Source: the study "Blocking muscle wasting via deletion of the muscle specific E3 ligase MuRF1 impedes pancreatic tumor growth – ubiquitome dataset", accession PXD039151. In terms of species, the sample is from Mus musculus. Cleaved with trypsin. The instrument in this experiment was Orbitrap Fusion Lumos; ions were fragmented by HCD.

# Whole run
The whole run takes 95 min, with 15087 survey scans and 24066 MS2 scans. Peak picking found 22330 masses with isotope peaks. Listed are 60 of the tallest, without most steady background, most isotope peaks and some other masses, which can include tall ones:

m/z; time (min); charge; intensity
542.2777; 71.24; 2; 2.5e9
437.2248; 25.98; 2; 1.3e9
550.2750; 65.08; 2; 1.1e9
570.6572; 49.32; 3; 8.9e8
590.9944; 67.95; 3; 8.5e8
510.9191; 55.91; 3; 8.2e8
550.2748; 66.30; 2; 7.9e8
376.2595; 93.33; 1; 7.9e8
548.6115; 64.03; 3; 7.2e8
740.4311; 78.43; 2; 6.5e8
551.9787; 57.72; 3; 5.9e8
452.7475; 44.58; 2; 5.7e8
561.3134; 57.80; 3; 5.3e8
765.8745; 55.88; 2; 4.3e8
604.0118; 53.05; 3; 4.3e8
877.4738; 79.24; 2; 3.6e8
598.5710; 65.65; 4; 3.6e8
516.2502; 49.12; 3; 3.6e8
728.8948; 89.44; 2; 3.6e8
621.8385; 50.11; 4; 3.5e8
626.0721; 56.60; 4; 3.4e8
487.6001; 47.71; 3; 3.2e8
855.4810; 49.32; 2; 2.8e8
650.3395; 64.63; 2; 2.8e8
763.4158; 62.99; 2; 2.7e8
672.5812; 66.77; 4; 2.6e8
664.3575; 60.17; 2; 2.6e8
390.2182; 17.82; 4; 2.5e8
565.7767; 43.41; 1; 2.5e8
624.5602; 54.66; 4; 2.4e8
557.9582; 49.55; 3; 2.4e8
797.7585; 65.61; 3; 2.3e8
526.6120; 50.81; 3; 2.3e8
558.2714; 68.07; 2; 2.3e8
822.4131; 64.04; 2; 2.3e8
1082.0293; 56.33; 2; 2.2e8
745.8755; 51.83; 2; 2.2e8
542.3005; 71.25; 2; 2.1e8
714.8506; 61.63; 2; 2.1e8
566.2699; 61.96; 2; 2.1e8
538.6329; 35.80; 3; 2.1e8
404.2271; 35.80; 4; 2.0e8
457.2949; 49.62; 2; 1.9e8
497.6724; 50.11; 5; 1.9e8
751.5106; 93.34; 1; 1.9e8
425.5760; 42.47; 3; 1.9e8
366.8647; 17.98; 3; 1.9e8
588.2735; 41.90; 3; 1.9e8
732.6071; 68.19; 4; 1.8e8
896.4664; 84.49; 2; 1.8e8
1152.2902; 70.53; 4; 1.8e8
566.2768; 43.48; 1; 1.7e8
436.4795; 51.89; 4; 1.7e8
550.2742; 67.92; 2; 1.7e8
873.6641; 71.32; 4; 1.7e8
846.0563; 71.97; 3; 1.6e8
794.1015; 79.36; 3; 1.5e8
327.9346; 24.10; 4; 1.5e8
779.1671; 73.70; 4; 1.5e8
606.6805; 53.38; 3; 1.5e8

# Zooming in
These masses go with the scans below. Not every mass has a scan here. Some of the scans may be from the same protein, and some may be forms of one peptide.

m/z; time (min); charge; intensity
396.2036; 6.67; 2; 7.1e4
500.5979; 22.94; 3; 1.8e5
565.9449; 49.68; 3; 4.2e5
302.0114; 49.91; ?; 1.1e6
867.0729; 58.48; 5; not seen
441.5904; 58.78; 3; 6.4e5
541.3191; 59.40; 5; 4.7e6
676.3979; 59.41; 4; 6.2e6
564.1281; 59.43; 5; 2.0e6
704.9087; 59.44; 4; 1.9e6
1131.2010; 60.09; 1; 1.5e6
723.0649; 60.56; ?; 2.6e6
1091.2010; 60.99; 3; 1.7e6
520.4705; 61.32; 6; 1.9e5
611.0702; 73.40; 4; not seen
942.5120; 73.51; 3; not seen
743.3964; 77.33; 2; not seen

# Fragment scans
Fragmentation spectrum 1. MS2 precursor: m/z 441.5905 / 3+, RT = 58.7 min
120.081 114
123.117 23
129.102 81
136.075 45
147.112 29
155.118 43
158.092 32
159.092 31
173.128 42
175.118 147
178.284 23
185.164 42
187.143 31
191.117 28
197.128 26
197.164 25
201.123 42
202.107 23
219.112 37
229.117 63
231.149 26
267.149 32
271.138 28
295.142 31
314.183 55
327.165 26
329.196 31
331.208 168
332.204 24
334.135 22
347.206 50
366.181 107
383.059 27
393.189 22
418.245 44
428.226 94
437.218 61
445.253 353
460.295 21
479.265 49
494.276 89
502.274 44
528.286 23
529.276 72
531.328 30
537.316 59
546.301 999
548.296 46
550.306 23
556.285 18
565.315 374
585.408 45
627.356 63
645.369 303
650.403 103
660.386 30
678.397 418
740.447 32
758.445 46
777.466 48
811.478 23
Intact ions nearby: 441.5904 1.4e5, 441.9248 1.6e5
First choice: KAFFALVTNGVR
Certainty: 99%
Source protein: 5'-AMP-activated protein kinase subunit gamma-1 (Prkag1, O54950)
Fragment assignments: imm F 120.081, y1-NH3 158.092, internal VT-CO 173.128, y1 175.118, internal AF-CO 191.117, internal VT 201.123, internal AF 219.112, internal FF-CO 267.149, internal NGV 271.138, internal FF 295.142, y3-NH3 314.183, b3-H2O 329.196, y3 331.208, b3 347.206, internal AFF 366.181, y4-NH3 428.226, internal AFFA 437.218, y4 445.253, internal FFAL 479.265, b4 494.276, y5-H2O 528.286, y5-NH3 529.276, a5 537.316, y5 546.301, b5-NH3 548.296, b5 565.315, y6-H2O 627.356, y6 645.369, a6 650.403, b6-H2O 660.386, b6 678.397, y7-H2O 740.447, y7 758.445, b7 777.466, y8-H2O 811.478

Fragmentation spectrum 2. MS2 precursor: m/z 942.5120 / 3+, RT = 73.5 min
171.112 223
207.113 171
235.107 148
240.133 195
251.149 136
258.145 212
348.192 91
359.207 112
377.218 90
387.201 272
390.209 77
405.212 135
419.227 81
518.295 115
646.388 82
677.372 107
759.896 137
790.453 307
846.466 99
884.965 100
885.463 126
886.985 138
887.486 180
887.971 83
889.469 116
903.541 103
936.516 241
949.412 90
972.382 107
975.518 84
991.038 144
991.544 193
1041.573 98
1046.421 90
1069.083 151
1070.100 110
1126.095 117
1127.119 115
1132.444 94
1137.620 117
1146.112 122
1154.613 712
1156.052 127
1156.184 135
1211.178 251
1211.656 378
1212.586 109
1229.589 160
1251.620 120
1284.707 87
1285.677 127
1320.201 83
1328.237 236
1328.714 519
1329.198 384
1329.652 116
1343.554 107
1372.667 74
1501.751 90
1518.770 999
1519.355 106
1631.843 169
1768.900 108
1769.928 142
First choice: AVSFIGNGVVIHLPGLFEEAEKNEKK
Certainty: 99%
Source protein: Adenylosuccinate synthetase isozyme 1 (Adss1, P28650)
Fragment assignments: b2 171.112, internal SF-CO 207.113, internal SF 235.107, b3-H2O 240.133, internal IH 251.149, b3 258.145, internal SFI 348.192, a4 377.218, b4-H2O 387.201, b4 405.212, b5 518.295, y5 646.388, y13^2 759.896, y7 846.466, y15^2 884.965, y15^2 13C 885.463, precursor-H2O^3 936.516, y8 975.518, y17^2 991.038, y17^2 13C 991.544, y19^2 1069.083, y20^2 1126.095, b22-NH3^2 1146.112, b22^2 1154.613, y22^2 1211.178, b23^2 1211.656, y10 1251.620, y23^2 1284.707, y24^2 1328.237, y13-NH3 1501.751, y13 1518.770, y14 1631.843, y15 1768.900

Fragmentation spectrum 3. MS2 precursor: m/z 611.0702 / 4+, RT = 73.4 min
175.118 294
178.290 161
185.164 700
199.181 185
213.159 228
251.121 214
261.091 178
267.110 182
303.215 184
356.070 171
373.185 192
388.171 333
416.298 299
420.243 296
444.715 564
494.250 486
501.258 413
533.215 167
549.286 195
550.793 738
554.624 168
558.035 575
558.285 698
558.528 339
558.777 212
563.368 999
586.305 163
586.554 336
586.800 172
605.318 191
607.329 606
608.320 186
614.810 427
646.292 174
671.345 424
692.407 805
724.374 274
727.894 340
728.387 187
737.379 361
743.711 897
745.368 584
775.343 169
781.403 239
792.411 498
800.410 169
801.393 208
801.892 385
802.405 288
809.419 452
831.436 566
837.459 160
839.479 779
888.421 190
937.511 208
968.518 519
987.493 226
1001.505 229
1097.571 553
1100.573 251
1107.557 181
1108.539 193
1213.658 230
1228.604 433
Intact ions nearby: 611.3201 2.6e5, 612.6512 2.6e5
First choice: VLHEEHIELLMEEFEFLKR
Certainty: 99%
Source protein: Biliverdin reductase A (Blvra, Q9CY64)
Fragment assignments: y1 175.118, a2 185.164, b2 213.159, internal ME 261.091, internal HE 267.110, y2 303.215, b6^2 373.185, y3 416.298, y6^2 420.243, b8^2 494.250, internal HEEH 533.215, y8^2 549.286, b9^2 550.793, y17^4 558.035, y17^4 13C 558.285, y4 563.368, y18^4 586.305, y18^4 13C 586.554, y18^4 13C2 586.800, b10^2 607.329, y9^2 614.810, y10^2 671.345, y5 692.407, y11^2 727.894, b12^2 737.379, y17^3 743.711, b6 745.368, y18^3 781.403, y12^2 792.411, b13^2 801.892, y6 839.479, y7 968.518, b8 987.493, y8 1097.571, b9 1100.573, b10 1213.658, y9 1228.604

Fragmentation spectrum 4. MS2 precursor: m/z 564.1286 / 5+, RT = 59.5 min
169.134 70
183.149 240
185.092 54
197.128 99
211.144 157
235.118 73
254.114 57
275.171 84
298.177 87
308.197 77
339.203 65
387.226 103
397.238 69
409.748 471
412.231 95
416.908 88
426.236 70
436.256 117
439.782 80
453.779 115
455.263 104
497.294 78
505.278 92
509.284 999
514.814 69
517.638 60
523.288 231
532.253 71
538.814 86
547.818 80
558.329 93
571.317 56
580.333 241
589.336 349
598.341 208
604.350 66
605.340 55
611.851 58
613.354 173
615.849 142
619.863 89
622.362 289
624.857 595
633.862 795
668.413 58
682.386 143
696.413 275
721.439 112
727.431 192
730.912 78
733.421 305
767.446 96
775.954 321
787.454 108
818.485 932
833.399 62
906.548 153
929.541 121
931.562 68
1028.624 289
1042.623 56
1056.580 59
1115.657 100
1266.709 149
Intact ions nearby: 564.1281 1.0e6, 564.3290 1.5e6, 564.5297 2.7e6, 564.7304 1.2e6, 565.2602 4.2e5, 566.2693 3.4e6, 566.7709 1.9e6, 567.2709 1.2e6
First choice: SK[GG]RPIPISTTAPPIQSPLPVIPHQK
Certainty: 99%
Source protein: LIM domain-binding protein 3 (Ldb3, Q9JKS4)
Fragment assignments: internal PV-CO 169.134, internal PI-CO 183.149, internal SP 185.092, internal PV 197.128, internal PI 211.144, internal PH 235.118, y2 275.171, internal PIS 298.177, internal PIP 308.197, internal PIQ 339.203, b6^2 397.238, y7^2 409.748, y3 412.231, internal PIQS 426.236, internal PPIQ 436.256, b7^2 453.779, b12^3 455.263, b8^2 497.294, y4 509.284, y9^2 514.814, y14^3 517.638, internal PPIQS 523.288, b9-H2O^2 538.814, b9^2 547.818, y10^2 558.329, b10-H2O^2 589.336, b10^2 598.341, y5-NH3 605.340, y11-H2O^2 613.354, y5 622.362, b11-H2O^2 624.857, b11^2 633.862, b12^2 682.386, b5 696.413, y6 721.439, y13^2 727.431, b13^2 730.912, y14-NH3^2 767.446, y14^2 775.954, b14^2 787.454, y7 818.485, b7 906.548, y8 931.562, y9 1028.624, y10 1115.657, b11 1266.709

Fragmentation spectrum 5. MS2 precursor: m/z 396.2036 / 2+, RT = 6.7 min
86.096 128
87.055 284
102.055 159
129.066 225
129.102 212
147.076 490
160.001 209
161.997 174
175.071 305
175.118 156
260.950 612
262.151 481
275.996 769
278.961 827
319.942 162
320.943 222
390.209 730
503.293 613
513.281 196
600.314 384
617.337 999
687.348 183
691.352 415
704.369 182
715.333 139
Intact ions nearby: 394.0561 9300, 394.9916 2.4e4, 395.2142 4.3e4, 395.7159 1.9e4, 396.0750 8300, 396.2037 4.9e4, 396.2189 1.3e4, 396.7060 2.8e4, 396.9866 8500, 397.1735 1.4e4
First choice: SSNLQSR
Certainty: 99%
Source protein: LIM domain-binding protein 3 (Ldb3, Q9JKS4) (or a close relative)
Fragment assignments: imm L/I 86.096, imm N 87.055, a2 147.076, b2 175.071, y1 175.118, y2 262.151, y3 390.209, y4 503.293, y5-NH3 600.314, y5 617.337, y6-NH3 687.348, y6 704.369

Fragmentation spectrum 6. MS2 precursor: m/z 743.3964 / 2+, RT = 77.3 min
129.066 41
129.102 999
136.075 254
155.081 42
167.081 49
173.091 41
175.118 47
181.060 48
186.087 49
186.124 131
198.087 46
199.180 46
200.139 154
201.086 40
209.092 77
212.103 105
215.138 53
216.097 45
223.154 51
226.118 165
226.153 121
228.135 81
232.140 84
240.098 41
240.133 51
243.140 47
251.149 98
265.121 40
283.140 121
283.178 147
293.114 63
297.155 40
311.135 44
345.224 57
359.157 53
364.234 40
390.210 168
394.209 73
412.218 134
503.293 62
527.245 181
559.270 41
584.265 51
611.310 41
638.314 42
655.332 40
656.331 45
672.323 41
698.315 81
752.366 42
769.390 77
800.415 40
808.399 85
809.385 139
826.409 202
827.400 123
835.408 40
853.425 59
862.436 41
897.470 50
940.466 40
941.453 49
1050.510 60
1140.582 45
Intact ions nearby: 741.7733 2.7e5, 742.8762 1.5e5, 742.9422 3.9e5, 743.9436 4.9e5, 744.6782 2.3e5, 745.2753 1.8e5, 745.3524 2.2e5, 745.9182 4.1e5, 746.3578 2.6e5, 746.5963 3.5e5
First choice: none found

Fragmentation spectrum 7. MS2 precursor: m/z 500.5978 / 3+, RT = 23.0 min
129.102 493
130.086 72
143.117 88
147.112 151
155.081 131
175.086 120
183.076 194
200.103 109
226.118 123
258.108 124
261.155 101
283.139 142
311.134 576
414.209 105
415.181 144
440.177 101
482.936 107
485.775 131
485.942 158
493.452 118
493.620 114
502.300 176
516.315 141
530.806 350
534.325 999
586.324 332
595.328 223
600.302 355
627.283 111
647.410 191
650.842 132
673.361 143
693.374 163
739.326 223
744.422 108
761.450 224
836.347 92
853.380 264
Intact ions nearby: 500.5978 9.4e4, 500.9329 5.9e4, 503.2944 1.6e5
First choice: [Gln->pyro-Glu]-QAQEGK[GG]NIGTTKK
Certainty: 99%
Source protein: Adenylosuccinate synthetase isozyme 1 (Adss1, P28650)
Fragment assignments: y1-H2O 129.102, y1-NH3 130.086, y1 147.112, a2 155.081, b2 183.076, internal AQ 200.103, internal QE 258.108, a3 283.139, b3 311.134, internal GK[GG]N 414.209, b4 440.177, y8^2 502.300, y5-H2O 516.315, y9^2 530.806, y5 534.325, y10-H2O^2 586.324, y10^2 595.328, y6 647.410, y11-NH3^2 650.842, b6 739.326, y7-NH3 744.422, y7 761.450, b7-NH3 836.347, b7 853.380

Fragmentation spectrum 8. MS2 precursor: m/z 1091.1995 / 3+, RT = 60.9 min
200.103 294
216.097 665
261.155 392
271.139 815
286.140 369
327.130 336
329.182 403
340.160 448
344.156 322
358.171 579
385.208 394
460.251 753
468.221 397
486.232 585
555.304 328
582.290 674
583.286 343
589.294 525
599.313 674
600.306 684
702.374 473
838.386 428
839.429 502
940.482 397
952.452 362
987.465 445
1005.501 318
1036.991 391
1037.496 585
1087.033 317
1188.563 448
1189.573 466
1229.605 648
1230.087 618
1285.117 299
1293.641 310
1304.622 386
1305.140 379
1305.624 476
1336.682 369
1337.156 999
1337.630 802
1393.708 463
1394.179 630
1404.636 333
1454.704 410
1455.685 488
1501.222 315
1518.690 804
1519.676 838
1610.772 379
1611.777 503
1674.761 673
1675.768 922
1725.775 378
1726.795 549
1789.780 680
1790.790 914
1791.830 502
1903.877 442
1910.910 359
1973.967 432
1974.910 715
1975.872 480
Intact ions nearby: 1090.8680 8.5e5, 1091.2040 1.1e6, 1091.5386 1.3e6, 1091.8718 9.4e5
First choice: AAQSQLSQGDLVVAIDGVN[Deamidated]TDTM[Oxidation]THLEAQNK
Certainty: 95%
Source protein: LIM domain-binding protein 3 (Ldb3, Q9JKS4)
Fragment assignments: internal AQ 200.103, internal QS 216.097, y2 261.155, b3 271.139, y5-H2O^2 286.140, internal SQL 329.182, b4-H2O 340.160, internal QSQ 344.156, b4 358.171, internal GDLV 385.208, y4 460.251, b5-H2O 468.221, b5 486.232, b6-NH3 582.290, y5 589.294, b6 599.313, y6 702.374, y15^2 838.386, y7 839.429, y8 940.482, y17^2 952.452, y19-CH4SO^2 1005.501, y19^2 1037.496, y20^2 1087.033, y10 1188.563, y10 13C 1189.573, y23^2 1229.605, y24-NH3^2 1285.117, y24^2 1293.641, y25-CH4SO^2 1305.140, y25^2 1337.156, y12 1404.636, y28^2 1501.222, y13 1519.676, y15 1675.768, y16-CH4SO 1726.795, y16 1790.790, y17 1903.877, y18-CH4SO 1910.910, y18 1974.910

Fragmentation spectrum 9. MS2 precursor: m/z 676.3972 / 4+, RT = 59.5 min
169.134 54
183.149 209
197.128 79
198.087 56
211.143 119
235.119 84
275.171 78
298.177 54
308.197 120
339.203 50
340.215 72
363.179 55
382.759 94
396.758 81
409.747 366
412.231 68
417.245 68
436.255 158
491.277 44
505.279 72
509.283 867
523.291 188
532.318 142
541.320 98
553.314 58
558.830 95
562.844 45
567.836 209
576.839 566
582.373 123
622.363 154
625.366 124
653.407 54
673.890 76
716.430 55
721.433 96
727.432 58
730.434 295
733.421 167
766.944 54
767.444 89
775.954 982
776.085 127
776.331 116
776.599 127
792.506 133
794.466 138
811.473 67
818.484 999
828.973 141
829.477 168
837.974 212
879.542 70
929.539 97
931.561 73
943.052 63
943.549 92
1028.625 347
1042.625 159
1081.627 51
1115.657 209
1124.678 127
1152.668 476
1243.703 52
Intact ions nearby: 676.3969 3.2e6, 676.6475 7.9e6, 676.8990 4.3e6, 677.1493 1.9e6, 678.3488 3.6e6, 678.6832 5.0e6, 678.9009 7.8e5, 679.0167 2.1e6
Relative to scan 4, the neutral mass is about 114.05 Da lighter. Recurring here: scan 4's y6, y7, y7^2, y8, y9, y10, y13^2 and y14^2. Moved by the same mass, divided by the ion's charge: scan 4's b5 to 582.373, b6^2 to 340.215, b7 to 792.506, b7^2 to 396.758, b10^2 to 541.320.
First choice: SKRPIPISTTAPPIQSPLPVIPHQK
Certainty: 99%
Source protein: LIM domain-binding protein 3 (Ldb3, Q9JKS4)
Fragment assignments: internal PV-CO 169.134, internal PI-CO 183.149, internal PV 197.128, internal PI 211.143, internal PH 235.119, y2 275.171, internal PIS 298.177, internal PIP 308.197, internal PIQ 339.203, b6^2 340.215, internal PHQ 363.179, b7^2 396.758, y7^2 409.747, y3 412.231, b12^3 417.245, internal PPIQ 436.255, y4 509.283, b10-H2O^2 532.318, b10^2 541.320, b11-H2O^2 567.836, b11^2 576.839, b5 582.373, y5 622.363, b12^2 625.366, b13^2 673.890, y6 721.433, y13^2 727.432, b14^2 730.434, y14-H2O^2 766.944, y14-NH3^2 767.444, y14^2 775.954, b7 792.506, b15^2 794.466, y15^2 811.473, y7 818.484, b16-H2O^2 828.973, b16-NH3^2 829.477, b16^2 837.974, b8 879.542, y8 931.561, b18^2 943.052, b18^2 13C 943.549, y9 1028.625, b10 1081.627, y10 1115.657, a11 1124.678, b11 1152.668, y11 1243.703

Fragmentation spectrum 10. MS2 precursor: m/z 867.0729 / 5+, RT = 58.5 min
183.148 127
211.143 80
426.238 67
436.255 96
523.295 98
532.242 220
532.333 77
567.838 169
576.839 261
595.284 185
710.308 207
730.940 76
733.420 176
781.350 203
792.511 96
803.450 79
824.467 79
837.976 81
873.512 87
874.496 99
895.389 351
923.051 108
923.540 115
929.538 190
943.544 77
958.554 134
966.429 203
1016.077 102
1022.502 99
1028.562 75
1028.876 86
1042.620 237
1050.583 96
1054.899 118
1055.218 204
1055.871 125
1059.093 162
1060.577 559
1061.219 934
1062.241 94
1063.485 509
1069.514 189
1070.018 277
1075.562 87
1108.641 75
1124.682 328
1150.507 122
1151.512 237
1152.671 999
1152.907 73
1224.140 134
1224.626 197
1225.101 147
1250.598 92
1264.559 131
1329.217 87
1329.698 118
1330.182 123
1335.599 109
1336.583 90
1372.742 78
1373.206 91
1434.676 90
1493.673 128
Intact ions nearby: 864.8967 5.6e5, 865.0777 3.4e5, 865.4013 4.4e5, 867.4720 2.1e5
Compared with scan 9, the neutral mass is about 1628.77 Da heavier. Shared peaks include that scan's b7, b11, b11^2 and b16^2. Shifted by that mass, divided by the ion's charge: scan 9's y7^2 to 1224.140 (y21^2 here).
First choice: SKRPIPISTTAPPIQSPLPVIPHQK[GG]VVANSPANADYQER
Certainty: 90%
Source protein: a variant or close relative of LIM domain-binding protein 3 (Ldb3, Q9JKS4)
Fragment assignments: internal PI-CO 183.148, internal PI 211.143, internal PIQS 426.238, internal PPIQ 436.255, y9^2 532.242, b11-H2O^2 567.838, b11^2 576.839, y4 595.284, y5 710.308, y6 781.350, b7 792.511, internal PHQK[GG]VV 803.450, b16^2 837.976, y7 895.389, y8 966.429, y28^3 1060.577, y9 1063.485, y18^2 1069.514, y18^2 13C 1070.018, a11 1124.682, y10 1150.507, b11 1152.671, y21^2 1224.140, y11 1264.559, y23^2 1329.217, y12 1335.599, y37^3 1372.742, y13 1434.676

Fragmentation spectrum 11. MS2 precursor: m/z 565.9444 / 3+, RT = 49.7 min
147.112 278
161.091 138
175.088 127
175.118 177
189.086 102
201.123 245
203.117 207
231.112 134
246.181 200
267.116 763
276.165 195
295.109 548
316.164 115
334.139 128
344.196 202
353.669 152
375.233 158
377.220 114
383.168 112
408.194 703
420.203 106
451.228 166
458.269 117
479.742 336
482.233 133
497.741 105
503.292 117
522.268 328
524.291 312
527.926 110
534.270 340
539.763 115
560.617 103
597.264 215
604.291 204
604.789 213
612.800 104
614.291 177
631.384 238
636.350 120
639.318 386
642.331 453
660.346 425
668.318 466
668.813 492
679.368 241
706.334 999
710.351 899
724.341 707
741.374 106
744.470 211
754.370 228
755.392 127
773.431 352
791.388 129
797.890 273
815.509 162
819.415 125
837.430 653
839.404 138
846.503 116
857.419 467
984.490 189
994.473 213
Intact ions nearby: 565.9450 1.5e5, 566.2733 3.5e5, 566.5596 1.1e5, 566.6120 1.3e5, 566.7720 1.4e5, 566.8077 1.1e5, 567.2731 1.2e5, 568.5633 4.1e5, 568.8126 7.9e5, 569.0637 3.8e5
First choice: TSGHVDK[GG]FADFMVK
Certainty: 99%
Source protein: Glycine--tRNA ligase (Gars1, Q9CZD3)
Fragment assignments: y1 147.112, a2 161.091, b2 189.086, y2 246.181, internal FAD 334.139, y3 377.220, b4 383.168, b7^2 420.203, b5 482.233, y4 524.291, b6 597.264, y5 639.318, y6 710.351, y12^2 754.370, y13^2 797.890, b7 839.404, y7 857.419

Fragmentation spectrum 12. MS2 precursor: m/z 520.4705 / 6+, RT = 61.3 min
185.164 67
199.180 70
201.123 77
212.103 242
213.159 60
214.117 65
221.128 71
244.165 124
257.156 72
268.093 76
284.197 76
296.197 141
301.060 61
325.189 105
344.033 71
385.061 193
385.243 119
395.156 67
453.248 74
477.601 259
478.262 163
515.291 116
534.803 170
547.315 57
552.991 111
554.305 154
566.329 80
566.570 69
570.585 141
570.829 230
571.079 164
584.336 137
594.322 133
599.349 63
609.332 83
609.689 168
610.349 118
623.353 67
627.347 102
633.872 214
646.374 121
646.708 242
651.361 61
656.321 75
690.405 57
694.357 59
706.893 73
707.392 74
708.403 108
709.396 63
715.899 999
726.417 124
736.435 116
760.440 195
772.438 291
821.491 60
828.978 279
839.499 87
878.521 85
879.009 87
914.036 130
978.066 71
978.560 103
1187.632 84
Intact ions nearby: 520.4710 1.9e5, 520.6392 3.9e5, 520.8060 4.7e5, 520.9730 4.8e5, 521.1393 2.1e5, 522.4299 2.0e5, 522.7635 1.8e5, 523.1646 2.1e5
First choice: VTIAQGGVLPNIQAVLLPKKTESHHK[GG]PK
Certainty: 60%
Alternatives: VTIAQGGVLPNIQAVLLPKK[GG]TESHHKPK (15%); VTIAQGGVLPNIQAVLLPK[GG]KTESHHKPK (10%)
Source protein: Histone H2A type 1-F (Hist1h2af, Q8CGP5)
Fragment assignments (top candidate): internal VL-CO 185.164, b2 201.123, internal PN 212.103, internal VL 213.159, internal GGV 214.117, y2 244.165, internal AVL 284.197, b3-H2O 296.197, internal LPN 325.189, b4 385.243, internal PNIQ 453.248, y11^3 477.601, y12^3 515.291, y13^3 552.991, y9-H2O^2 594.322, a7 599.349, b7-H2O 609.332, y15^3 609.689, y4 623.353, b7 627.347, y11-H2O^2 706.893, y11-NH3^2 707.392, b8-H2O 708.403, b8-NH3 709.396, y11^2 715.899, b8 726.417, y19^3 760.440, y12^2 772.438, b9-H2O 821.491, y13^2 828.978, b9 839.499, y14^2 878.521, y15^2 914.036, y16^2 978.066, y16^2 13C 978.560, y9-H2O 1187.632

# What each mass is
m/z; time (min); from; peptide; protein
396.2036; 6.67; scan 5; SSNLQSR; Ldb3 (or a close relative)
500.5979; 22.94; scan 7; [Gln->pyro-Glu]-QAQEGK[GG]NIGTTKK; Adss1
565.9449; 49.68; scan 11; TSGHVDK[GG]FADFMVK; Gars1
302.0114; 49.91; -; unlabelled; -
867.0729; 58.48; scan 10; SKRPIPISTTAPPIQSPLPVIPHQK[GG]VVANSPANADYQER; a variant or close relative of Ldb3
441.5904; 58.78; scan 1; KAFFALVTNGVR; Prkag1
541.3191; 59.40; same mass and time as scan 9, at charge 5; SKRPIPISTTAPPIQSPLPVIPHQK; Ldb3
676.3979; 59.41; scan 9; SKRPIPISTTAPPIQSPLPVIPHQK; Ldb3
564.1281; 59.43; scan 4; SK[GG]RPIPISTTAPPIQSPLPVIPHQK; Ldb3
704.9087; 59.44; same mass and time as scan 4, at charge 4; SK[GG]RPIPISTTAPPIQSPLPVIPHQK; Ldb3
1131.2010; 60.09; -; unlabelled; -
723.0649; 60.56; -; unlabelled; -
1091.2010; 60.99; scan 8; AAQSQLSQGDLVVAIDGVN[Deamidated]TDTM[Oxidation]THLEAQNK; Ldb3
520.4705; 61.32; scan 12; VTIAQGGVLPNIQAVLLPKKTESHHK[GG]PK (site uncertain); Hist1h2af
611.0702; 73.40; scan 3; VLHEEHIELLMEEFEFLKR; Blvra
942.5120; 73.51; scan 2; AVSFIGNGVVIHLPGLFEEAEKNEKK; Adss1
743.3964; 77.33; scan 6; unlabelled; -

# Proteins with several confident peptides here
- Scans 2 and 7: 2 peptides of Adenylosuccinate synthetase isozyme 1 (Adss1, P28650). These scans cover residues 94-119 and 153-165 of its 457 residues.
- Scans 4, 5, 8, 9 and 10: 4 peptides of LIM domain-binding protein 3 (Ldb3, Q9JKS4) or of its close relatives.